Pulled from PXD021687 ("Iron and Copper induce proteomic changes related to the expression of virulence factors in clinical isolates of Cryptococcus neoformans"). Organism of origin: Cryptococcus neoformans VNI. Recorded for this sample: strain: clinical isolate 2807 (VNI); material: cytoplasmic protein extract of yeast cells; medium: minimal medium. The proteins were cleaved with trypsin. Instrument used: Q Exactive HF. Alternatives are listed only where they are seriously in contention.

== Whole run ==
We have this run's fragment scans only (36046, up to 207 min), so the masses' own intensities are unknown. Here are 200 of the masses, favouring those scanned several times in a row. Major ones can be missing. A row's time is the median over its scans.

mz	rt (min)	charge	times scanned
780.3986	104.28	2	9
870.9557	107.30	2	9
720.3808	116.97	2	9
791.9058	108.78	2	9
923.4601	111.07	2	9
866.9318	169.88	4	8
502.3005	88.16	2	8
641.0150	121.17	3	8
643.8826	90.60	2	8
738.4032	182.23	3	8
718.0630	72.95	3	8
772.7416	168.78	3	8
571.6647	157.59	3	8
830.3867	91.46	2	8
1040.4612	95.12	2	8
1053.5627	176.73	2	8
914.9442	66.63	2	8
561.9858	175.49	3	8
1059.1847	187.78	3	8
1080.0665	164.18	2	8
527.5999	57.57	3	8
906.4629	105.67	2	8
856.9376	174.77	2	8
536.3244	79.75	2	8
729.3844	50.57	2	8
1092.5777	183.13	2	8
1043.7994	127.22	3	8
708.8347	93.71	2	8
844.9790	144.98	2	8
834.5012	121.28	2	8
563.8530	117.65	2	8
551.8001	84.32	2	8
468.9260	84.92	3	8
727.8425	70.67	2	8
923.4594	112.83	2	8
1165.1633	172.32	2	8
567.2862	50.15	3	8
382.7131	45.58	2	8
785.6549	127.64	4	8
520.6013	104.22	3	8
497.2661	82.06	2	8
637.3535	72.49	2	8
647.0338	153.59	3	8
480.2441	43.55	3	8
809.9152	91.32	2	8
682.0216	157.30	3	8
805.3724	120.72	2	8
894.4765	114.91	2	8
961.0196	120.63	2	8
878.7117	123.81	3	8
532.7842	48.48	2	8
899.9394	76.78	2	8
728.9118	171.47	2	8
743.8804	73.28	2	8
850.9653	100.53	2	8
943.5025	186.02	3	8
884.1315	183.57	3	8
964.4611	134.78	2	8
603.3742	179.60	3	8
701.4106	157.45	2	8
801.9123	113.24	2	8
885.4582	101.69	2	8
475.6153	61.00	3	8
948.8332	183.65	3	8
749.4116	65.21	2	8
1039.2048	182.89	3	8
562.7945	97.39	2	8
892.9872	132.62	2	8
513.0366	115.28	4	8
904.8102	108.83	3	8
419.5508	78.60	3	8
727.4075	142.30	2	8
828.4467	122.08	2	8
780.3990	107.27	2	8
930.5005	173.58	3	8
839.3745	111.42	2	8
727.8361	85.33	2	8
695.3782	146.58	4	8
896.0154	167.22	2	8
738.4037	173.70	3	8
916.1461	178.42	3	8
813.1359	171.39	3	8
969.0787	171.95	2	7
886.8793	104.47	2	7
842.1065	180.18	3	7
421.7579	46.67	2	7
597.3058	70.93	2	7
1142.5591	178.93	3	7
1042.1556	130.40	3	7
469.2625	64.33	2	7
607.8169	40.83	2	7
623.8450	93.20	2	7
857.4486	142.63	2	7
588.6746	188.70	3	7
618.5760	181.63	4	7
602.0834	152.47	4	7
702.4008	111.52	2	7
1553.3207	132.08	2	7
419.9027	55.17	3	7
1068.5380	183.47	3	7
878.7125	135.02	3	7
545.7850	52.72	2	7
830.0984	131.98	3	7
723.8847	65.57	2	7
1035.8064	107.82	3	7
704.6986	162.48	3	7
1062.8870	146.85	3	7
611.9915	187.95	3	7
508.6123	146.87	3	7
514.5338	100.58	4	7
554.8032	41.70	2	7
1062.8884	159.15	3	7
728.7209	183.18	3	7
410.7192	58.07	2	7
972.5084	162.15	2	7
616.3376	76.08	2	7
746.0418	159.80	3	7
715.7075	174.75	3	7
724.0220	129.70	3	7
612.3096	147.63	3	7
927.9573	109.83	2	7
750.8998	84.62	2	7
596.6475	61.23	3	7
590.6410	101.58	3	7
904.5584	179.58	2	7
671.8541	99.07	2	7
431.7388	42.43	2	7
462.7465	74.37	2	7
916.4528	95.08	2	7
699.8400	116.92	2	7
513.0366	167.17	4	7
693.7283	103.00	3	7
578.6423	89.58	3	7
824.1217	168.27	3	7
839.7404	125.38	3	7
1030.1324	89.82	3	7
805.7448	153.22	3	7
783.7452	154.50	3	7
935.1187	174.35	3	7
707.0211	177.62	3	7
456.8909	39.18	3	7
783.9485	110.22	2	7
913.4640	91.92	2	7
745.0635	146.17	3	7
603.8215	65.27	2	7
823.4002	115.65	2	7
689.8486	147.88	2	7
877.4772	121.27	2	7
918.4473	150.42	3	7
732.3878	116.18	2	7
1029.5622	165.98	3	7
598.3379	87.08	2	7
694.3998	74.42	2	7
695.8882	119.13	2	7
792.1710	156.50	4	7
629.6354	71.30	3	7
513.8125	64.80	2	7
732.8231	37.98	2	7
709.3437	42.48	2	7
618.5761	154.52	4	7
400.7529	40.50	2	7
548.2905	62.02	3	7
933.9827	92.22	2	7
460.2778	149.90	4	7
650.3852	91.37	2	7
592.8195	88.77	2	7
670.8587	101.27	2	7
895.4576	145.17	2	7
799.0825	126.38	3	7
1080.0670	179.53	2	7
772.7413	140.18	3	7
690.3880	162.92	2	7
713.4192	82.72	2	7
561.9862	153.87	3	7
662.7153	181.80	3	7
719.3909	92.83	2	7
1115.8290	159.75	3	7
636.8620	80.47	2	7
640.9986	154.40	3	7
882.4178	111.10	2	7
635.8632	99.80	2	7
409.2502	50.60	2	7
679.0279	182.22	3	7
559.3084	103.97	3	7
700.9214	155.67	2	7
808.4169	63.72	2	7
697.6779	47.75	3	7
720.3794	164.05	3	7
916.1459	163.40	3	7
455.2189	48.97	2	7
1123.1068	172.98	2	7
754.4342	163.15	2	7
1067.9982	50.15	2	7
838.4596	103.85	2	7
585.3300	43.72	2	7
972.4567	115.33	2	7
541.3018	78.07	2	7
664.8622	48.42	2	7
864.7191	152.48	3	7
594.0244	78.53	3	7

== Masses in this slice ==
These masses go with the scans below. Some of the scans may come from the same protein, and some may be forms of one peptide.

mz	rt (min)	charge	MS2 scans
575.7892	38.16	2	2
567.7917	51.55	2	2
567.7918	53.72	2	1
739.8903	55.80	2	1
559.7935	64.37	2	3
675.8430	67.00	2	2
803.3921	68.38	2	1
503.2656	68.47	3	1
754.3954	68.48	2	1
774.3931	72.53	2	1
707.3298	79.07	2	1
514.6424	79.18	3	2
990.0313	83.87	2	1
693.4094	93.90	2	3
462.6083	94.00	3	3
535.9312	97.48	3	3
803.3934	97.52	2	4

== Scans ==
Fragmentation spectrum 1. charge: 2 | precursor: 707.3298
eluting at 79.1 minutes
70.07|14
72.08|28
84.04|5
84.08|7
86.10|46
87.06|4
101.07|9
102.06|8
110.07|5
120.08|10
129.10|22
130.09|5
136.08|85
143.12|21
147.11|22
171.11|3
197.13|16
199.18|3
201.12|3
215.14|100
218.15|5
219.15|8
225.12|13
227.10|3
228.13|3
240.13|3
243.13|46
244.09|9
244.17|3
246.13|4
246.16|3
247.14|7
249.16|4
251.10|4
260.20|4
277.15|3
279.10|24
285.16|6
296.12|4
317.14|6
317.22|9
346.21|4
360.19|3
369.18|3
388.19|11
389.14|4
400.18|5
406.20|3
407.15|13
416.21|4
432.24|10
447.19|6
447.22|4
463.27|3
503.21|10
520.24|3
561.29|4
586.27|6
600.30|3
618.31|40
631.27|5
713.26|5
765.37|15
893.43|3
Top hit: EIYDQFGEDGLK
Match probability: 0.99
Interpreted peaks: {"84.04": "imm. E-H2O", "84.08": "imm. K-NH3", "86.10": "imm. L/I", "101.07": "imm. Q", "102.06": "a1", "120.08": "imm. F", "129.10": "y1-H2O", "130.09": "y1-NH3", "136.08": "imm. Y", "143.12": "int(GL-CO)", "147.11": "y1", "171.11": "int(GL)", "215.14": "a2", "225.12": "b2-H2O", "243.13": "b2", "244.09": "int(DQ)", "249.16": "int(IY-CO)", "251.10": "int(YD-CO)", "260.20": "y2", "277.15": "int(IY)", "279.10": "int(YD)", "317.22": "y3", "388.19": "b3-H2O", "406.20": "b3", "407.15": "int(YDQ)", "432.24": "y4", "447.22": "y8++", "503.21": "b4-H2O", "520.24": "int(IYDQ)", "561.29": "y5", "586.27": "y10++", "600.30": "y6-H2O", "618.31": "y6", "631.27": "b5-H2O", "765.37": "y7", "893.43": "y8"}

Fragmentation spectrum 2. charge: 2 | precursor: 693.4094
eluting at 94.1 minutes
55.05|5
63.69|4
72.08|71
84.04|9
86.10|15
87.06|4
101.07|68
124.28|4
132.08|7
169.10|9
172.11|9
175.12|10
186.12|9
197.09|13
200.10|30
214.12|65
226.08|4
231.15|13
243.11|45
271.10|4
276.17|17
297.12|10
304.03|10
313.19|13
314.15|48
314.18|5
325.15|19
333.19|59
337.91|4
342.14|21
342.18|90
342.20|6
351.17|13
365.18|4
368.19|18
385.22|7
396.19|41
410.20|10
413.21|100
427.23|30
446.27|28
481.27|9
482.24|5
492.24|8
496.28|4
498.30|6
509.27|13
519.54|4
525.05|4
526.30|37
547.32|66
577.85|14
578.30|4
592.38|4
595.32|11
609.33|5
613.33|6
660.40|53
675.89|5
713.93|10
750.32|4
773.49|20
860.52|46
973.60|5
Top hit: VNQAISLLTIGTR
Match probability: 0.99
Interpreted peaks: {"72.08": "imm. V", "84.04": "imm. Q-NH3", "86.10": "imm. L/I", "87.06": "imm. N", "101.07": "imm. Q", "172.11": "int(QA-CO)", "175.12": "y1", "186.12": "a2", "197.09": "b2-NH3", "200.10": "int(QA)", "214.12": "b2", "243.11": "int(NQ)", "276.17": "y2", "313.19": "int(QAI)", "314.15": "int(NQA)", "314.18": "a3", "325.15": "b3-NH3", "333.19": "y3", "342.18": "b3", "385.22": "a4", "396.19": "b4-NH3", "413.21": "b4", "427.23": "int(NQAI)", "446.27": "y4", "498.30": "a5", "509.27": "b5-NH3", "526.30": "b5", "547.32": "y5", "577.85": "y11-H2O++", "595.32": "b6-H2O", "613.33": "b6", "660.40": "y6", "773.49": "y7", "860.52": "y8", "973.60": "y9"}

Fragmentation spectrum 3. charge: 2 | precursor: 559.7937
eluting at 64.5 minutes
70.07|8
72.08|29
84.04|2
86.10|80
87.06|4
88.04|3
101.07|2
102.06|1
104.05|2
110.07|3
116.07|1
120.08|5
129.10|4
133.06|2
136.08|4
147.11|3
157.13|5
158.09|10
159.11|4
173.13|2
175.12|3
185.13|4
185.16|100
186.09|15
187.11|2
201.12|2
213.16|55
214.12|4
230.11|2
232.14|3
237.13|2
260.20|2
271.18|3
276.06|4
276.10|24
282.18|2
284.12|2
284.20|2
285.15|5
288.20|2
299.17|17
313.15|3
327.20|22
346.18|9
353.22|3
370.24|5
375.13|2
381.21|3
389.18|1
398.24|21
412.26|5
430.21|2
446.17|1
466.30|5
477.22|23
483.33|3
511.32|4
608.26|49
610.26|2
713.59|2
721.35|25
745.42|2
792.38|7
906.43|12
Top hit: LVNALMMNGR
Match probability: 0.99
Interpreted peaks: {"72.08": "imm. V", "86.10": "imm. L/I", "87.06": "imm. N", "104.05": "imm. M", "157.13": "int(AL-CO)", "158.09": "y1-NH3", "175.12": "y1", "185.13": "int(AL)", "185.16": "a2", "186.09": "int(NA)", "213.16": "b2", "214.12": "int(VN)", "232.14": "y2", "285.15": "int(VNA)", "299.17": "int(NAL)", "327.20": "b3", "346.18": "y3", "370.24": "a4", "381.21": "b4-NH3", "398.24": "b4", "430.21": "int(NALM)", "477.22": "y4", "483.33": "a5", "511.32": "b5", "608.26": "y5", "721.35": "y6", "792.38": "y7", "906.43": "y8"}

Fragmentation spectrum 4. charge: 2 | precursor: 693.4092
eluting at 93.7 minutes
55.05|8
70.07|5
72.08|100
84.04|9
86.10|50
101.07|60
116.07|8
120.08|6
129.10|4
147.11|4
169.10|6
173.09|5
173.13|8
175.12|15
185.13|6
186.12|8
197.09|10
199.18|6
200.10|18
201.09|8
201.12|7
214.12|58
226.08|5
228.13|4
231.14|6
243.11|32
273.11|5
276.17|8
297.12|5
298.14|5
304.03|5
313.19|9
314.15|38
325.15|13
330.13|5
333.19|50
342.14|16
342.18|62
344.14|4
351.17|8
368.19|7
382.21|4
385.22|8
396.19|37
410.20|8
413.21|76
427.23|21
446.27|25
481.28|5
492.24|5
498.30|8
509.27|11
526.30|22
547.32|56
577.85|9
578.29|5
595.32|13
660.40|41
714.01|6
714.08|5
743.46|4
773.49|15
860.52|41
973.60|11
Same precursor as scan 2 and at about the same time. Recurring here: that scan's y2, y3, y4, y5, y6, y7, y8 and y9.
Top hit: VNQAISLLTIGTR
Match probability: 0.99
Interpreted peaks: {"72.08": "imm. V", "84.04": "imm. Q-NH3", "86.10": "imm. L/I", "101.07": "imm. Q", "173.13": "int(IS-CO)", "175.12": "y1", "185.13": "int(AI)", "186.12": "a2", "197.09": "b2-NH3", "200.10": "int(QA)", "201.12": "int(IS)", "214.12": "b2", "243.11": "int(NQ)", "276.17": "y2", "313.19": "int(QAI)", "314.15": "int(NQA)", "325.15": "b3-NH3", "333.19": "y3", "342.18": "b3", "385.22": "a4", "396.19": "b4-NH3", "413.21": "b4", "427.23": "int(NQAI)", "446.27": "y4", "498.30": "a5", "509.27": "b5-NH3", "526.30": "b5", "547.32": "y5", "577.85": "y11-H2O++", "595.32": "b6-H2O", "660.40": "y6", "773.49": "y7", "860.52": "y8", "973.60": "y9"}

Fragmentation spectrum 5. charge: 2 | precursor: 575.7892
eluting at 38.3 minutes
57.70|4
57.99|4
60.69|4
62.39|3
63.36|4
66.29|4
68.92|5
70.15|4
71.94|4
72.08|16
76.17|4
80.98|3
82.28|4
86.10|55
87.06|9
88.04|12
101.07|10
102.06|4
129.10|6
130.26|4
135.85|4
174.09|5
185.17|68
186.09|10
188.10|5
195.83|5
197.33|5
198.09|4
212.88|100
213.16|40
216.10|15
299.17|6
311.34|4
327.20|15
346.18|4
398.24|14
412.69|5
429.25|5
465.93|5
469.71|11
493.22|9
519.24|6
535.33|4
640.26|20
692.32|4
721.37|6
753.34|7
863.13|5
Compared with scan 3, the neutral mass is about 31.99 Da heavier. Recurring here: that scan's b2, b3, b4 and y3. Shifted by that mass: scan 3's y5 to 640.26, y6 to 753.34.
Top hit: LVNALM[Oxidation]M[Oxidation]NGR
Match probability: 0.99
Interpreted peaks: {"72.08": "imm. V", "86.10": "imm. L/I", "87.06": "imm. N", "185.17": "a2", "186.09": "int(NA)", "213.16": "b2", "299.17": "int(NAL)", "327.20": "b3", "346.18": "y3", "398.24": "b4", "412.69": "y7++", "469.71": "y8++", "493.22": "y4", "519.24": "y9++", "640.26": "y5", "753.34": "y6"}

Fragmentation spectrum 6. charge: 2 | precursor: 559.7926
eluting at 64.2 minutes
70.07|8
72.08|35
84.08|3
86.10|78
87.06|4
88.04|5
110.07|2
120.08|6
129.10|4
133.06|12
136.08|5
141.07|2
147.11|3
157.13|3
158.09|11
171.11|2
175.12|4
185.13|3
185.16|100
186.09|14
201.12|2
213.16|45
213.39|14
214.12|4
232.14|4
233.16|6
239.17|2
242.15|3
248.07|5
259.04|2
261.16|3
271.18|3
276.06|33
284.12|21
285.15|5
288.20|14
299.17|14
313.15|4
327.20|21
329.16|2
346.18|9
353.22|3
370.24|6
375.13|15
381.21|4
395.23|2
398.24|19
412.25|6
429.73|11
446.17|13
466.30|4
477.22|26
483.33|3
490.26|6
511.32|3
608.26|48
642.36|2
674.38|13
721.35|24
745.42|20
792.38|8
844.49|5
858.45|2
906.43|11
Same precursor as scan 3 and at about the same time. The peaks in common include that scan's y1, y2, y3, y4, y5, y6, y7 and y8.
Top hit: LVNALMMNGR
Match probability: 0.99
Interpreted peaks: {"72.08": "imm. V", "86.10": "imm. L/I", "87.06": "imm. N", "157.13": "int(AL-CO)", "158.09": "y1-NH3", "175.12": "y1", "185.13": "int(AL)", "185.16": "a2", "186.09": "int(NA)", "213.16": "b2", "214.12": "int(VN)", "232.14": "y2", "285.15": "int(VNA)", "299.17": "int(NAL)", "327.20": "b3", "329.16": "y3-NH3", "346.18": "y3", "370.24": "a4", "381.21": "b4-NH3", "398.24": "b4", "477.22": "y4", "483.33": "a5", "511.32": "b5", "608.26": "y5", "642.36": "b6", "721.35": "y6", "792.38": "y7", "906.43": "y8"}
Probably co-isolated: DC[Carbamidomethyl]VAIASDLR, 2+, precursor 560.28. Ions: b2 276.06, y2 288.20, b3 375.13, b4 446.17, y4 490.26, y6 674.38, y7 745.42, y8 844.49

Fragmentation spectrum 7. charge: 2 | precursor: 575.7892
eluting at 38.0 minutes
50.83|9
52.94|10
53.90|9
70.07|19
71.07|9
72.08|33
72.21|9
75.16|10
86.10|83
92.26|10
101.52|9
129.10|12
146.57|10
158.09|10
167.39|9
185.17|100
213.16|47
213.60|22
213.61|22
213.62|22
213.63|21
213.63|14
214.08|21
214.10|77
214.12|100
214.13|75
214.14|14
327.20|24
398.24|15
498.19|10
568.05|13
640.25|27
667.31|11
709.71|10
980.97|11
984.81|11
The same precursor as scan 5 and at about the same time. Recurring here: that scan's b2, b3, b4 and y5.
Top hit: LVNALM[Oxidation]M[Oxidation]NGR
Match probability: 0.90
Interpreted peaks: {"72.08": "imm. V", "86.10": "imm. L/I", "158.09": "y1-NH3", "185.17": "a2", "213.16": "b2", "214.13": "y2-H2O", "327.20": "b3", "398.24": "b4", "640.25": "y5"}

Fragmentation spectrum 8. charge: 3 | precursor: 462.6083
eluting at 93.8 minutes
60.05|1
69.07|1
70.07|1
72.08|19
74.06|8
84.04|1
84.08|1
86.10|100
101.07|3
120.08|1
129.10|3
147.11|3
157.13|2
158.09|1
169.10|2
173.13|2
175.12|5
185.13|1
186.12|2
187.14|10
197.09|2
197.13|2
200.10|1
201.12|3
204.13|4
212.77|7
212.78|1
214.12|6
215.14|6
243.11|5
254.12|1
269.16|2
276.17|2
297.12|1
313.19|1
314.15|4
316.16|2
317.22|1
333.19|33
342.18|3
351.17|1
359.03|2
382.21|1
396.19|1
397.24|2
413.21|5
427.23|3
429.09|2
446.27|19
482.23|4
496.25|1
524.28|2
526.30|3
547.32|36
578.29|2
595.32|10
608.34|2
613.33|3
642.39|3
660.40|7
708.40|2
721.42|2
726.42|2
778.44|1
The same neutral mass as scan 4, at another charge and at about the same time. Shared peaks include scan 4's b4, b5, y1, y2, y3, y4, y5 and y6.
Top hit: VNQAISLLTIGTR
Match probability: 0.99
Interpreted peaks: {"60.05": "imm. S", "72.08": "imm. V", "74.06": "imm. T", "84.04": "imm. Q-NH3", "86.10": "imm. L/I", "101.07": "imm. Q", "157.13": "int(AI-CO)", "158.09": "y1-NH3", "173.13": "int(IS-CO)", "175.12": "y1", "185.13": "int(AI)", "186.12": "a2", "187.14": "int(LT-CO)", "197.09": "b2-NH3", "197.13": "int(LT-H2O)", "200.10": "int(QA)", "201.12": "int(IS)", "214.12": "b2", "215.14": "int(LT)", "243.11": "int(NQ)", "276.17": "y2", "313.19": "int(QAI)", "314.15": "int(NQA)", "316.16": "y3-NH3", "333.19": "y3", "342.18": "b3", "396.19": "b4-NH3", "413.21": "b4", "427.23": "int(NQAI)", "446.27": "y4", "526.30": "b5", "547.32": "y5", "595.32": "b6-H2O", "613.33": "b6", "642.39": "y6-H2O", "660.40": "y6", "708.40": "b7-H2O", "726.42": "b7"}

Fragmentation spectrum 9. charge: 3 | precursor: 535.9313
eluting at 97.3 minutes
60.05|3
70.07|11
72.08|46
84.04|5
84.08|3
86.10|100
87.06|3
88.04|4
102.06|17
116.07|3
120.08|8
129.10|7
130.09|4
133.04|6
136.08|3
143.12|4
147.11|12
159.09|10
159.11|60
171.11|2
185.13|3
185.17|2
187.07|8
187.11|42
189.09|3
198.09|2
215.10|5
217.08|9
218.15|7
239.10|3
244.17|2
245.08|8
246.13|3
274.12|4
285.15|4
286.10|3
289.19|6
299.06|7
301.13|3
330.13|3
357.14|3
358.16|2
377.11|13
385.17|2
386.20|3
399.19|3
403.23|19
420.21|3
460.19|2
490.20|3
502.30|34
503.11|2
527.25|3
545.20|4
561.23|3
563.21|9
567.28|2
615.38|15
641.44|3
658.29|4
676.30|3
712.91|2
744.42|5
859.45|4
Top hit: SVSEC[Carbamidomethyl]LADELVNAAK
Match probability: 0.99
Interpreted peaks: {"60.05": "a1", "72.08": "imm. V", "84.04": "imm. E-H2O", "84.08": "imm. K-NH3", "86.10": "imm. L/I", "87.06": "imm. N", "88.04": "imm. D", "102.06": "imm. E", "129.10": "y1-H2O", "130.09": "y1-NH3", "133.04": "imm. C(cam)", "147.11": "y1", "159.11": "a2", "185.13": "int(LA)", "187.07": "int(AD)", "187.11": "b2", "189.09": "int(SE-CO)", "217.08": "int(SE)", "218.15": "y2", "245.08": "int(DE)", "246.13": "int(C[Carbamidomethyl]L-CO)", "274.12": "int(C[Carbamidomethyl]L)", "285.15": "int(VNA)", "289.19": "y3", "358.16": "int(DEL)", "377.11": "int(SEC[Carbamidomethyl])", "385.17": "b4-H2O", "386.20": "y4-NH3", "403.23": "y4", "460.19": "int(C[Carbamidomethyl]LAD)", "490.20": "int(SEC[Carbamidomethyl]L)", "502.30": "y5", "545.20": "b5-H2O", "563.21": "b5", "615.38": "y6", "658.29": "b6-H2O", "676.30": "b6", "744.42": "y7", "859.45": "y8"}

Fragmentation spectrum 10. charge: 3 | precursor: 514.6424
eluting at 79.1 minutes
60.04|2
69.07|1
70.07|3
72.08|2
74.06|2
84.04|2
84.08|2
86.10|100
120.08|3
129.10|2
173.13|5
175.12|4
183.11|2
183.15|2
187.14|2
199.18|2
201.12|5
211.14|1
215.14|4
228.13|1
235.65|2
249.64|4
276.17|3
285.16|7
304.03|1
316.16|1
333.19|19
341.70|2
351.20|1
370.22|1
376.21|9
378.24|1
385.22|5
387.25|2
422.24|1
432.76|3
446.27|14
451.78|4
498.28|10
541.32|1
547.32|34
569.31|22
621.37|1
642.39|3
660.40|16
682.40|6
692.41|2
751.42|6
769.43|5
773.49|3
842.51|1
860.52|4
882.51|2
Against scan 2, this peptide measures about 156.10 Da heavier. The peaks in common include that scan's y1, y2, y3, y4, y5, y6, y7 and y8. Shifted by that mass: that scan's b2 to 370.22 (b3 here), b3 to 498.28 (b4 here), b4 to 569.31 (b5 here), b5 to 682.40 (b6 here), b6 to 769.43 (b7 here).
Top hit: RVNQAISLLTIGTR
Match probability: 0.99
Interpreted peaks: {"60.04": "imm. S", "72.08": "imm. V", "74.06": "imm. T", "84.04": "imm. Q-NH3", "86.10": "imm. L/I", "120.08": "b2-NH3++", "173.13": "int(IS-CO)", "175.12": "y1", "183.11": "int(IS-H2O)", "187.14": "int(LT-CO)", "201.12": "int(IS)", "215.14": "int(LT)", "249.64": "b4++", "276.17": "y2", "285.16": "b5++", "316.16": "y3-NH3", "333.19": "y3", "341.70": "b6++", "370.22": "b3", "376.21": "b7-H2O++", "378.24": "y7-H2O++", "385.22": "b7++", "387.25": "y7++", "432.76": "b8-H2O++", "446.27": "y4", "498.28": "b4", "541.32": "a5", "547.32": "y5", "569.31": "b5", "642.39": "y6-H2O", "660.40": "y6", "682.40": "b6", "751.42": "b7-H2O", "769.43": "b7", "773.49": "y7", "842.51": "y8-H2O", "860.52": "y8", "882.51": "b8"}

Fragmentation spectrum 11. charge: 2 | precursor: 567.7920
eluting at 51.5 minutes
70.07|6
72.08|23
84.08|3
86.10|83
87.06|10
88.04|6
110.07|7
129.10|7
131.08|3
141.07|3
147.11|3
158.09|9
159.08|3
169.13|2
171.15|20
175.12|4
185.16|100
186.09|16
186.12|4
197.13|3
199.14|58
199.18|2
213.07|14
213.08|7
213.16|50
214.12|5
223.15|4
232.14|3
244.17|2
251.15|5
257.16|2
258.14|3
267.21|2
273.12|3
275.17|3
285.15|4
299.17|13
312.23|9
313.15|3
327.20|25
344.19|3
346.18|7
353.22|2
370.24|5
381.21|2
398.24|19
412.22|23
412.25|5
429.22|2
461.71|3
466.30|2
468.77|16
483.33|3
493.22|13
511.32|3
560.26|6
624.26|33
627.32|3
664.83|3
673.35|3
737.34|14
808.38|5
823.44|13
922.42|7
Relative to scan 5, the neutral mass is about 15.99 Da lighter. The peaks in common include that scan's b2, b3, b4, y3 and y4. Shifted by that mass, divided by the ion's charge: scan 5's y5 to 624.26, y6 to 737.34, y8++ to 461.71.
Top hit: LVNALMM[Oxidation]NGR
Match probability: 0.98
Interpreted peaks: {"72.08": "imm. V", "86.10": "imm. L/I", "87.06": "imm. N", "158.09": "y1-NH3", "175.12": "y1", "185.16": "a2", "186.09": "int(NA)", "186.12": "int(VN-CO)", "213.16": "b2", "214.12": "int(VN)", "232.14": "y2", "285.15": "int(VNA)", "299.17": "int(NAL)", "327.20": "b3", "346.18": "y3", "370.24": "a4", "381.21": "b4-NH3", "398.24": "b4", "429.22": "y4-CH4SO", "461.71": "y8++", "483.33": "a5", "493.22": "y4", "511.32": "b5", "560.26": "y5-CH4SO", "624.26": "y5", "673.35": "y6-CH4SO", "737.34": "y6", "808.38": "y7", "922.42": "y8"}

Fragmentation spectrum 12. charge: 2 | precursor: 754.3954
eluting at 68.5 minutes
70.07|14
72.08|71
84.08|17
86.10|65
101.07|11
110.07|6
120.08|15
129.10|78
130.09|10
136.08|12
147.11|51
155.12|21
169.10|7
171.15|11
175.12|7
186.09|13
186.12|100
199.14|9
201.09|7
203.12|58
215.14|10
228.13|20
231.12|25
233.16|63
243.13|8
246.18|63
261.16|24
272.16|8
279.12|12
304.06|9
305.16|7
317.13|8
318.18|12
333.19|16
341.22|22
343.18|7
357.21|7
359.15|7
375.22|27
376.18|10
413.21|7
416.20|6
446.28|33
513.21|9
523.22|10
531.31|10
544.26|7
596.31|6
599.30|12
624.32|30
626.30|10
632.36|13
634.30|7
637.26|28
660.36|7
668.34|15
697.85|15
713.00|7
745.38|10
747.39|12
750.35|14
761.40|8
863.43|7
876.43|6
Top hit: LFGKWESEGVEVK
Match probability: 0.99
Interpreted peaks: {"72.08": "imm. V", "84.08": "imm. K-NH3", "86.10": "imm. L/I", "120.08": "imm. F", "129.10": "y1-H2O", "130.09": "y1-NH3", "147.11": "y1", "186.12": "int(GK)", "233.16": "a2", "246.18": "y2", "261.16": "b2", "318.18": "b3", "333.19": "int(FGK)", "357.21": "y3-H2O", "375.22": "y3", "446.28": "b4", "531.31": "y5", "624.32": "y11++", "632.36": "b5", "660.36": "y6", "697.85": "y12++", "745.38": "precursor-H2O++", "747.39": "y7", "761.40": "b6", "876.43": "y8"}

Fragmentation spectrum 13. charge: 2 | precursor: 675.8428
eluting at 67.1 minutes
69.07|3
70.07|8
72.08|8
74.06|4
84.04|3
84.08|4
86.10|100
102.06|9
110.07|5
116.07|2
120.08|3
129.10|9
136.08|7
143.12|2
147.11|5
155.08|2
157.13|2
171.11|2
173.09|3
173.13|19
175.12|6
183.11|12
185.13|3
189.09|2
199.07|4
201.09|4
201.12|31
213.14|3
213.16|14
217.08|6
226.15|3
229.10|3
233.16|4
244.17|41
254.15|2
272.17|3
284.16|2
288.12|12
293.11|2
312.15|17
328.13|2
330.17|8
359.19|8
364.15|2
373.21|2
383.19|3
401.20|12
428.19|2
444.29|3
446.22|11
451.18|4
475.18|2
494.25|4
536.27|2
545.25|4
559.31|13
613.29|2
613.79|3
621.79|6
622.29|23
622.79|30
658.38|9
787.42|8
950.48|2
Top hit: ISEAYEVLSDPK
Match probability: 0.99
Interpreted peaks: {"70.07": "imm. P", "72.08": "imm. V", "84.04": "imm. E-H2O", "84.08": "imm. K-NH3", "86.10": "imm. L/I", "102.06": "imm. E", "129.10": "y1-H2O", "136.08": "imm. Y", "147.11": "y1", "173.09": "int(EA-CO)", "173.13": "a2", "183.11": "b2-H2O", "189.09": "int(SE-CO)", "199.07": "int(SE-H2O)", "201.09": "int(EA)", "201.12": "b2", "217.08": "int(SE)", "226.15": "y2-H2O", "244.17": "y2", "288.12": "int(SEA)", "293.11": "int(YE)", "312.15": "b3-H2O", "330.17": "b3", "359.19": "y3", "364.15": "int(EAY)", "373.21": "a4", "383.19": "b4-H2O", "401.20": "b4", "446.22": "y4", "451.18": "int(SEAY)", "559.31": "y5", "658.38": "y6", "787.42": "y7", "950.48": "y8"}

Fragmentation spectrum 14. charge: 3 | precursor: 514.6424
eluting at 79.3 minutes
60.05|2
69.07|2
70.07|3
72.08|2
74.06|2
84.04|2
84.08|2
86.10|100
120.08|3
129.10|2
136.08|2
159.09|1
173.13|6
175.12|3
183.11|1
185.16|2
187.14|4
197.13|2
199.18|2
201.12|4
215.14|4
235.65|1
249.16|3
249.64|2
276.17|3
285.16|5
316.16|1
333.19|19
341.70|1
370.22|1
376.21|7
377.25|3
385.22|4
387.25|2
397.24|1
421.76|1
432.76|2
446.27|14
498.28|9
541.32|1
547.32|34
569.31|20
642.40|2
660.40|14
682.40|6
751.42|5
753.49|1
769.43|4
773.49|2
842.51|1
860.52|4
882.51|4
The same precursor as scan 10 and at about the same time. Shared peaks include scan 10's y2, y3, y4, y5, y6, y7, y7++ and y8.
Top hit: RVNQAISLLTIGTR
Match probability: 0.99
Interpreted peaks: {"60.05": "imm. S", "72.08": "imm. V", "74.06": "imm. T", "84.04": "imm. Q-NH3", "86.10": "imm. L/I", "120.08": "b2-NH3++", "173.13": "int(IS-CO)", "175.12": "y1", "183.11": "int(IS-H2O)", "187.14": "int(LT-CO)", "197.13": "int(LT-H2O)", "201.12": "int(IS)", "215.14": "int(LT)", "249.64": "b4++", "276.17": "y2", "285.16": "b5++", "316.16": "y3-NH3", "333.19": "y3", "341.70": "b6++", "370.22": "b3", "376.21": "b7-H2O++", "385.22": "b7++", "387.25": "y7++", "421.76": "y8-H2O++", "432.76": "b8-H2O++", "446.27": "y4", "498.28": "b4", "541.32": "a5", "547.32": "y5", "569.31": "b5", "642.40": "y6-H2O", "660.40": "y6", "682.40": "b6", "751.42": "b7-H2O", "769.43": "b7", "773.49": "y7", "842.51": "y8-H2O", "860.52": "y8", "882.51": "b8"}

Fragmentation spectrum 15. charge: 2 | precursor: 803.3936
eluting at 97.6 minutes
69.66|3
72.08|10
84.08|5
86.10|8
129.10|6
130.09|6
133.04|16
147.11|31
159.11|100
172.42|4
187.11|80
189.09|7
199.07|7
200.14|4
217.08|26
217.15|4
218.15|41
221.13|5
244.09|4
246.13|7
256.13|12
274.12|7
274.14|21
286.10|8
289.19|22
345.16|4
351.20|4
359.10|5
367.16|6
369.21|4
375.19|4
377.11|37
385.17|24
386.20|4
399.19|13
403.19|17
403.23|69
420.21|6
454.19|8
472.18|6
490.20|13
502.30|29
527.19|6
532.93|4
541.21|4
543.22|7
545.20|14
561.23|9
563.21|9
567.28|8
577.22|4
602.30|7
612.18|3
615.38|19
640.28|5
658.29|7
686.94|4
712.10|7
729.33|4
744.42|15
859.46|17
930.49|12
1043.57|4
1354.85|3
Same neutral mass as scan 9, at another charge and at about the same time. Shared peaks include that scan's y1, y2, y3, y4, y5, y6, y7 and y8.
Top hit: SVSEC[Carbamidomethyl]LADELVNAAK
Match probability: 0.99
Interpreted peaks: {"72.08": "imm. V", "84.08": "imm. K-NH3", "86.10": "imm. L/I", "129.10": "y1-H2O", "130.09": "y1-NH3", "133.04": "imm. C(cam)", "147.11": "y1", "159.11": "a2", "187.11": "b2", "189.09": "int(SE-CO)", "199.07": "int(SE-H2O)", "200.14": "y2-H2O", "217.08": "int(SE)", "218.15": "y2", "246.13": "int(C[Carbamidomethyl]L-CO)", "256.13": "b3-H2O", "274.12": "int(C[Carbamidomethyl]L)", "274.14": "b3", "289.19": "y3", "345.16": "int(C[Carbamidomethyl]LA)", "359.10": "int(SEC[Carbamidomethyl]-H2O)", "375.19": "a4", "377.11": "int(SEC[Carbamidomethyl])", "385.17": "b4-H2O", "386.20": "y4-NH3", "403.19": "b4", "403.23": "y4", "490.20": "int(SEC[Carbamidomethyl]L)", "502.30": "y5", "545.20": "b5-H2O", "563.21": "b5", "602.30": "y11++", "615.38": "y6", "658.29": "b6-H2O", "729.33": "b7-H2O", "744.42": "y7", "859.46": "y8", "930.49": "y9", "1043.57": "y10"}

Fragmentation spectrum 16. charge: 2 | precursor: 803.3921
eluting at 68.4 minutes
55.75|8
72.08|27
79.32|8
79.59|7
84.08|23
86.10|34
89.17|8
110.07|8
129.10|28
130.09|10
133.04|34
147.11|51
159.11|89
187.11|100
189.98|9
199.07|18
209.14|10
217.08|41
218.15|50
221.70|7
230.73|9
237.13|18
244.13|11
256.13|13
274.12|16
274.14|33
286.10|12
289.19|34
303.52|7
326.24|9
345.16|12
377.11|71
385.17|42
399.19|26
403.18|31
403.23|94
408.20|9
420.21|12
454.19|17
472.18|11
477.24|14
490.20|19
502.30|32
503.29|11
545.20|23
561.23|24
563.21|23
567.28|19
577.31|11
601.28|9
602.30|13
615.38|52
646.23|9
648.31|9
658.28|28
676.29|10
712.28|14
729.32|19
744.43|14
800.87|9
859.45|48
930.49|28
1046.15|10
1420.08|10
The same neutral mass as scan 9, at another charge, but 29 min earlier. The peaks in common include scan 9's y1, y2, y3, y4, y5, y6, y7 and y8.
Top hit: SVSEC[Carbamidomethyl]LADELVNAAK
Match probability: 0.99
Interpreted peaks: {"72.08": "imm. V", "84.08": "imm. K-NH3", "86.10": "imm. L/I", "129.10": "y1-H2O", "130.09": "y1-NH3", "133.04": "imm. C(cam)", "147.11": "y1", "159.11": "a2", "187.11": "b2", "199.07": "int(SE-H2O)", "217.08": "int(SE)", "218.15": "y2", "256.13": "b3-H2O", "274.12": "int(C[Carbamidomethyl]L)", "274.14": "b3", "289.19": "y3", "345.16": "int(C[Carbamidomethyl]LA)", "377.11": "int(SEC[Carbamidomethyl])", "385.17": "b4-H2O", "403.18": "b4", "403.23": "y4", "490.20": "int(SEC[Carbamidomethyl]L)", "502.30": "y5", "545.20": "b5-H2O", "563.21": "b5", "602.30": "y11++", "615.38": "y6", "648.31": "a6", "658.28": "b6-H2O", "676.29": "b6", "729.32": "b7-H2O", "744.43": "y7", "859.45": "y8", "930.49": "y9"}

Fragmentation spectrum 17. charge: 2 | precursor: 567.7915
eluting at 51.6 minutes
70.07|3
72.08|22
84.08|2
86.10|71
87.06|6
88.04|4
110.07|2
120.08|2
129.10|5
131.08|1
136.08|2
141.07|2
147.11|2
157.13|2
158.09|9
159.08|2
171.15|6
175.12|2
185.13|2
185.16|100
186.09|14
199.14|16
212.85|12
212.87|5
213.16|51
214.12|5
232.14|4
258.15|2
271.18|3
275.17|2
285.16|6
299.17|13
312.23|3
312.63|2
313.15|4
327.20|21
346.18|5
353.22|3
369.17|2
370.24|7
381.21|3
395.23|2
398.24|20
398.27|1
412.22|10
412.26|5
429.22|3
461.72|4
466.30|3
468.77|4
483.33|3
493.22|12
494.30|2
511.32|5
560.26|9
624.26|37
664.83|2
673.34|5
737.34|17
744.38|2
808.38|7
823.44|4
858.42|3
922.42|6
The same precursor as scan 11 and at about the same time. Shared peaks include scan 11's y2, y3, y4, y5, y6, y7, y8 and y8++.
Top hit: LVNALMM[Oxidation]NGR
Match probability: 0.98
Interpreted peaks: {"72.08": "imm. V", "86.10": "imm. L/I", "87.06": "imm. N", "157.13": "int(AL-CO)", "158.09": "y1-NH3", "175.12": "y1", "185.13": "int(AL)", "185.16": "a2", "186.09": "int(NA)", "213.16": "b2", "214.12": "int(VN)", "232.14": "y2", "285.16": "int(VNA)", "299.17": "int(NAL)", "312.63": "y5++", "327.20": "b3", "346.18": "y3", "369.17": "y6++", "370.24": "a4", "381.21": "b4-NH3", "398.24": "b4", "429.22": "y4-CH4SO", "461.72": "y8++", "483.33": "a5", "493.22": "y4", "494.30": "b5-NH3", "511.32": "b5", "560.26": "y5-CH4SO", "624.26": "y5", "673.34": "y6-CH4SO", "737.34": "y6", "744.38": "y7-CH4SO", "808.38": "y7", "858.42": "y8-CH4SO", "922.42": "y8"}

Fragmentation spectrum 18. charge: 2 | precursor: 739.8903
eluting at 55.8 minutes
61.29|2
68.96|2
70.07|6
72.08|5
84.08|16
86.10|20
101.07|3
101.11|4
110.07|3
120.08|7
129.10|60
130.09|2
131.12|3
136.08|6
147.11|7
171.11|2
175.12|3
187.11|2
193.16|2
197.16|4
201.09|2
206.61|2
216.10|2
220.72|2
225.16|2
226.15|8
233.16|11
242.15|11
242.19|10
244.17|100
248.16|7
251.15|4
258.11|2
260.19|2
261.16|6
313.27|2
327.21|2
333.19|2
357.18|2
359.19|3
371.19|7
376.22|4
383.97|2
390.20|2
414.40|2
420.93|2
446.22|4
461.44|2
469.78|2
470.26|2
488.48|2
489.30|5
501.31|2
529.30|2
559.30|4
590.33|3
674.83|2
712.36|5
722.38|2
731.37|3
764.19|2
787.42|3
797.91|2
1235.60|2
Relative to scan 13, this peptide measures about 128.10 Da heavier. Shared peaks include that scan's y1, y2, y3, y4, y5 and y7. Shifted by that mass: scan 13's b4 to 529.30 (b5 here).
Top hit: KISEAYEVLSDPK
Match probability: 0.99
Interpreted peaks: {"70.07": "imm. P", "72.08": "imm. V", "84.08": "imm. K-NH3", "86.10": "imm. L/I", "101.11": "a1", "129.10": "y1-H2O", "130.09": "y1-NH3", "136.08": "imm. Y", "147.11": "y1", "201.09": "int(EA)", "225.16": "b2-NH3", "226.15": "y2-H2O", "242.19": "b2", "244.17": "y2", "359.19": "y3", "446.22": "y4", "501.31": "a5", "529.30": "b5", "559.30": "y5", "731.37": "precursor-NH3++", "787.42": "y7", "1235.60": "b11"}

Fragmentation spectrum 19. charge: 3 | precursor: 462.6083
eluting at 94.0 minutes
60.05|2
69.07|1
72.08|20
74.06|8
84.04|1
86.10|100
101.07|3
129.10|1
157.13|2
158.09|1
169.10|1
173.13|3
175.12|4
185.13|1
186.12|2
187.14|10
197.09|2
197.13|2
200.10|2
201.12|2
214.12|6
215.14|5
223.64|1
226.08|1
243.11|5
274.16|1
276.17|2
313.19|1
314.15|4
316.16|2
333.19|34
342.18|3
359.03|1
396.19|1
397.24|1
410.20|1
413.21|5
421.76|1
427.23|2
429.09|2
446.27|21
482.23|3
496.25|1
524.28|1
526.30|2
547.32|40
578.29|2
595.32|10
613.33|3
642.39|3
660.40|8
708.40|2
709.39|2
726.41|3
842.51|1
Same precursor as scan 8 and at about the same time. The peaks in common include that scan's b6, b7, y1, y2, y3, y4, y5 and y6.
Top hit: VNQAISLLTIGTR
Match probability: 0.99
Interpreted peaks: {"60.05": "imm. S", "72.08": "imm. V", "74.06": "imm. T", "84.04": "imm. Q-NH3", "86.10": "imm. L/I", "101.07": "imm. Q", "157.13": "int(AI-CO)", "158.09": "y1-NH3", "173.13": "int(IS-CO)", "175.12": "y1", "185.13": "int(AI)", "186.12": "a2", "187.14": "int(LT-CO)", "197.09": "b2-NH3", "197.13": "int(LT-H2O)", "200.10": "int(QA)", "201.12": "int(IS)", "214.12": "b2", "215.14": "int(LT)", "223.64": "y4++", "243.11": "int(NQ)", "274.16": "y5++", "276.17": "y2", "313.19": "int(QAI)", "314.15": "int(NQA)", "316.16": "y3-NH3", "333.19": "y3", "342.18": "b3", "396.19": "b4-NH3", "413.21": "b4", "421.76": "y8-H2O++", "427.23": "int(NQAI)", "446.27": "y4", "526.30": "b5", "547.32": "y5", "595.32": "b6-H2O", "613.33": "b6", "642.39": "y6-H2O", "660.40": "y6", "708.40": "b7-H2O", "709.39": "b7-NH3", "726.41": "b7", "842.51": "y8-H2O"}

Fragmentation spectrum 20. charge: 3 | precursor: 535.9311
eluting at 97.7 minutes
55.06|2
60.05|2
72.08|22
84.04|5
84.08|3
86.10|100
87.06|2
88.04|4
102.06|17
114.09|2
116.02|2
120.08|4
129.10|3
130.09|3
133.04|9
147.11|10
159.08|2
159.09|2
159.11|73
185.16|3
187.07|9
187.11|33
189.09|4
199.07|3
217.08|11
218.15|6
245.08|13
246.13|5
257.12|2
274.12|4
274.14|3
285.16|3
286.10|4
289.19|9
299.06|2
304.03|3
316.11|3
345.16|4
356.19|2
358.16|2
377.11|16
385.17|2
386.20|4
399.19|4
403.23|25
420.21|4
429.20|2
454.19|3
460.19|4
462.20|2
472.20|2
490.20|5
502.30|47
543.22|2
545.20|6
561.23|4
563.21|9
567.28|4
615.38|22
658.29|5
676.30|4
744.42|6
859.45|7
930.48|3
The same precursor as scan 9 and at about the same time. Recurring here: scan 9's y1, y2, y3, y4, y5, y6, y7 and y8.
Top hit: SVSEC[Carbamidomethyl]LADELVNAAK
Match probability: 0.99
Interpreted peaks: {"60.05": "a1", "72.08": "imm. V", "84.04": "imm. E-H2O", "84.08": "imm. K-NH3", "86.10": "imm. L/I", "87.06": "imm. N", "88.04": "imm. D", "102.06": "imm. E", "129.10": "y1-H2O", "130.09": "y1-NH3", "133.04": "imm. C(cam)", "147.11": "y1", "159.08": "int(AD-CO)", "159.11": "a2", "187.07": "int(AD)", "187.11": "b2", "189.09": "int(SE-CO)", "199.07": "int(SE-H2O)", "217.08": "int(SE)", "218.15": "y2", "245.08": "int(DE)", "246.13": "int(C[Carbamidomethyl]L-CO)", "257.12": "int(NAA)", "274.12": "int(C[Carbamidomethyl]L)", "274.14": "b3", "285.16": "int(VNA)", "289.19": "y3", "316.11": "int(ADE)", "345.16": "int(C[Carbamidomethyl]LA)", "356.19": "int(VNAA)", "358.16": "int(DEL)", "377.11": "int(SEC[Carbamidomethyl])", "385.17": "b4-H2O", "386.20": "y4-NH3", "403.23": "y4", "429.20": "int(LADE)", "460.19": "int(C[Carbamidomethyl]LAD)", "490.20": "int(SEC[Carbamidomethyl]L)", "502.30": "y5", "545.20": "b5-H2O", "563.21": "b5", "615.38": "y6", "658.29": "b6-H2O", "676.30": "b6", "744.42": "y7", "859.45": "y8", "930.48": "y9"}

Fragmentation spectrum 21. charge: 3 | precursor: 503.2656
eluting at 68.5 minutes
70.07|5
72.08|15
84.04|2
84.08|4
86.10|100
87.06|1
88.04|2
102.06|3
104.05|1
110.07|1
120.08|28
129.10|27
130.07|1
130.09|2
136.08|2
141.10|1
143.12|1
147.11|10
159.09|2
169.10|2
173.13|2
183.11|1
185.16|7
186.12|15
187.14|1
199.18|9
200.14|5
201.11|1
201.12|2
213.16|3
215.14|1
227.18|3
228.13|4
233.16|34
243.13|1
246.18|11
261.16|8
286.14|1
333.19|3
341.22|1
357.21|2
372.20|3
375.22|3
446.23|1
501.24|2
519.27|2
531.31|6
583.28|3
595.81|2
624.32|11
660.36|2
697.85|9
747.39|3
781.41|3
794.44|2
The same neutral mass as scan 12, at another charge and at about the same time. The peaks in common include that scan's y1, y2, y3, y5, y6, y7, y11++ and y12++.
Top hit: LFGKWESEGVEVK
Match probability: 0.99
Interpreted peaks: {"72.08": "imm. V", "84.04": "imm. E-H2O", "84.08": "imm. K-NH3", "86.10": "imm. L/I", "102.06": "imm. E", "120.08": "imm. F", "129.10": "y1-H2O", "130.09": "y1-NH3", "147.11": "y1", "159.09": "imm. W", "186.12": "int(GK)", "233.16": "a2", "246.18": "y2", "261.16": "b2", "286.14": "int(EGV)", "333.19": "int(FGK)", "357.21": "y3-H2O", "372.20": "int(GKW)", "375.22": "y3", "501.24": "int(GKWE)", "519.27": "int(FGKW)", "531.31": "y5", "595.81": "y10++", "624.32": "y11++", "660.36": "y6", "697.85": "y12++", "747.39": "y7"}

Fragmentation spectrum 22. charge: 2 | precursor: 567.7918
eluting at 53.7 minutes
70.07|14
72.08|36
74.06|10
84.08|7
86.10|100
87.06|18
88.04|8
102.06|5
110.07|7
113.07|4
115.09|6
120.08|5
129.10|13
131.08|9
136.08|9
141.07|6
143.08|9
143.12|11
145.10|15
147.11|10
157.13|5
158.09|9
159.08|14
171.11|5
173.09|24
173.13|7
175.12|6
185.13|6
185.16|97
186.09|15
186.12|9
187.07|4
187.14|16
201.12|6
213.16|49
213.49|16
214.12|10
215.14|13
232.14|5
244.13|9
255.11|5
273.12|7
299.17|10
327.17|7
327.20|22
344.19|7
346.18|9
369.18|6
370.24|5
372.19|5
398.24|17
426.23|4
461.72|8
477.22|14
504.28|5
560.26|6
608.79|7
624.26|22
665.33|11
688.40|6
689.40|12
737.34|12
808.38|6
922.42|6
Same precursor as scan 11, but 2 min later. A modification may sit on another residue here, which would move the fragments between the two sites. Recurring here: that scan's y1, y2, y3, y5, y6, y7, y8 and y8++.
Top hit: LVNALM[Oxidation]MNGR
Match probability: 0.98
Interpreted peaks: {"72.08": "imm. V", "86.10": "imm. L/I", "87.06": "imm. N", "157.13": "int(AL-CO)", "158.09": "y1-NH3", "175.12": "y1", "185.13": "int(AL)", "185.16": "a2", "186.09": "int(NA)", "186.12": "int(VN-CO)", "213.16": "b2", "214.12": "int(VN)", "232.14": "y2", "299.17": "int(NAL)", "327.20": "b3", "346.18": "y3", "369.18": "y6++", "370.24": "a4", "398.24": "b4", "461.72": "y8++", "477.22": "y4", "560.26": "y5-CH4SO", "624.26": "y5", "737.34": "y6", "808.38": "y7", "922.42": "y8"}

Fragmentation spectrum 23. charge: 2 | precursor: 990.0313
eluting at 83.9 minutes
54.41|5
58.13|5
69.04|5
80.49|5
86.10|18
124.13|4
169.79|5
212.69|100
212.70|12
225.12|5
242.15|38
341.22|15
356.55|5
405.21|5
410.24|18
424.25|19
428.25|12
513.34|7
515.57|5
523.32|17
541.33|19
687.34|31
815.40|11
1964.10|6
Top hit: IQVSLPEGQIVQPGQETR
Match probability: 0.90
Interpreted peaks: {"86.10": "imm. L/I", "225.12": "b2-NH3", "242.15": "b2", "341.22": "b3", "405.21": "y3", "410.24": "b4-H2O", "428.25": "b4", "513.34": "a5", "523.32": "b5-H2O", "541.33": "b5", "687.34": "y6", "815.40": "y7"}

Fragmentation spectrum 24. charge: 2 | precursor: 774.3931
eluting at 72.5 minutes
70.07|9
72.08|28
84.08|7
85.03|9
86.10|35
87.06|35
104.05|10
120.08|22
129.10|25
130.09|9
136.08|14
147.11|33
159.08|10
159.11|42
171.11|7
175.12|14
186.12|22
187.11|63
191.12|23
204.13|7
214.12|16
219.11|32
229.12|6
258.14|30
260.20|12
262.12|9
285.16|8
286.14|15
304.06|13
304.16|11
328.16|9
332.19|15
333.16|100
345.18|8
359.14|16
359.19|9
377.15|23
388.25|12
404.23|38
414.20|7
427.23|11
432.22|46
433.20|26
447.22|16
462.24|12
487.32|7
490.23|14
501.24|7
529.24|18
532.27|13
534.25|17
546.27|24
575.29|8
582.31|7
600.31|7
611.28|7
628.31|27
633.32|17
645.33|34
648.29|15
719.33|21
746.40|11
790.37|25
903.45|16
Top hit: LVNALM[Oxidation]MNGRNNGK
Match probability: 0.40
Other contenders: LVNALMM[Oxidation]NGRNNGK (confidence 0.10)
Interpreted peaks (top candidate): {"72.08": "imm. V", "84.08": "imm. K-NH3", "86.10": "imm. L/I", "87.06": "imm. N", "104.05": "imm. M", "129.10": "y1-H2O", "130.09": "y1-NH3", "147.11": "y1", "186.12": "y2-H2O", "187.11": "y2-NH3", "204.13": "y2", "285.16": "int(VNA)", "432.22": "y4", "628.31": "y6-NH3", "645.33": "y6", "903.45": "b8"}

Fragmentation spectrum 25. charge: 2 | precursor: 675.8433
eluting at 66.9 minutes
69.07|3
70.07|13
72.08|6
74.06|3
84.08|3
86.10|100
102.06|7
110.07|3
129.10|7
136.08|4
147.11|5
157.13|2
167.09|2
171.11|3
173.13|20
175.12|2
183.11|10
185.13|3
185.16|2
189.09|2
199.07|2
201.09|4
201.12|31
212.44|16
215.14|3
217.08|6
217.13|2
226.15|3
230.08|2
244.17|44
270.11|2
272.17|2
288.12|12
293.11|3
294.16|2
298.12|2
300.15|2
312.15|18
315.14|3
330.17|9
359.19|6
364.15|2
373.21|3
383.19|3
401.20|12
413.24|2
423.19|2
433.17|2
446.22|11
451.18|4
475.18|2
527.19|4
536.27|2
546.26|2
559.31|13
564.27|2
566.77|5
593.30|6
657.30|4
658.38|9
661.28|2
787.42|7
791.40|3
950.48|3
Same precursor as scan 13 and at about the same time. Shared peaks include scan 13's y1, y2, y3, y4, y5, y6, y7 and y8.
Top hit: ISEAYEVLSDPK
Match probability: 0.99
Interpreted peaks: {"70.07": "imm. P", "72.08": "imm. V", "84.08": "imm. K-NH3", "86.10": "imm. L/I", "102.06": "imm. E", "129.10": "y1-H2O", "136.08": "imm. Y", "147.11": "y1", "173.13": "a2", "183.11": "b2-H2O", "189.09": "int(SE-CO)", "199.07": "int(SE-H2O)", "201.09": "int(EA)", "201.12": "b2", "217.08": "int(SE)", "226.15": "y2-H2O", "244.17": "y2", "270.11": "int(SEA-H2O)", "288.12": "int(SEA)", "293.11": "int(YE)", "312.15": "b3-H2O", "330.17": "b3", "359.19": "y3", "364.15": "int(EAY)", "373.21": "a4", "383.19": "b4-H2O", "401.20": "b4", "446.22": "y4", "451.18": "int(SEAY)", "536.27": "a5", "546.26": "b5-H2O", "559.31": "y5", "564.27": "b5", "658.38": "y6", "787.42": "y7", "950.48": "y8"}

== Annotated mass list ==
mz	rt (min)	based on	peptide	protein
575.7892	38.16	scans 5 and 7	LVNALM[Oxidation]M[Oxidation]NGR	Small subunit ribosomal protein S5 (J9VZS2)
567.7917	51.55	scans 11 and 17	LVNALMM[Oxidation]NGR	Small subunit ribosomal protein S5 (J9VZS2)
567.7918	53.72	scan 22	LVNALM[Oxidation]MNGR	Small subunit ribosomal protein S5 (J9VZS2)
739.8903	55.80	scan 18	KISEAYEVLSDPK	Chaperone regulator (J9VY39)
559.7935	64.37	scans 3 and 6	LVNALMMNGR	Small subunit ribosomal protein S5 (J9VZS2)
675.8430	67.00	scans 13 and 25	ISEAYEVLSDPK	Chaperone regulator (J9VY39)
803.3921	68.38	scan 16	SVSEC[Carbamidomethyl]LADELVNAAK	Small subunit ribosomal protein S5 (J9VZS2)
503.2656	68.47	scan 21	LFGKWESEGVEVK	Small subunit ribosomal protein S5 (J9VZS2)
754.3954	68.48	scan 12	LFGKWESEGVEVK	Small subunit ribosomal protein S5 (J9VZS2)
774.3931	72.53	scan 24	LVNALM[Oxidation]MNGRNNGK (only a guess)	Small subunit ribosomal protein S5 (J9VZS2), if the peptide is right
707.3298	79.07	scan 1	EIYDQFGEDGLK	Chaperone regulator (J9VY39)
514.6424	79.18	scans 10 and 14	RVNQAISLLTIGTR	Small subunit ribosomal protein S5 (J9VZS2)
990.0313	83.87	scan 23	IQVSLPEGQIVQPGQETR	Chaperone regulator (J9VY39)
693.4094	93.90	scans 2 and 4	VNQAISLLTIGTR	Small subunit ribosomal protein S5 (J9VZS2)
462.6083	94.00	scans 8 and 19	VNQAISLLTIGTR	Small subunit ribosomal protein S5 (J9VZS2)
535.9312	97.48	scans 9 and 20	SVSEC[Carbamidomethyl]LADELVNAAK	Small subunit ribosomal protein S5 (J9VZS2)
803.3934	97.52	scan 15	SVSEC[Carbamidomethyl]LADELVNAAK	Small subunit ribosomal protein S5 (J9VZS2)

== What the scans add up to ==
- Scans 1, 13, 18, 23 and 25: 4 peptides of Chaperone regulator (CNAG_06106, J9VY39). These scans cover residues 52-64, 67-78 and 301-318 of its 363 residues.
- Scans 2, 3, 4, 5, 6, 7, 8, 9, 10, 11, 12, 14, 15, 16, 17, 19, 20, 21 and 22: 5 peptides of Small subunit ribosomal protein S5 (CNAG_01990, J9VZS2). These scans cover residues 22-34, 73-82, 147-160 and 169-183 of its 205 residues. Scan 24 may belong here too.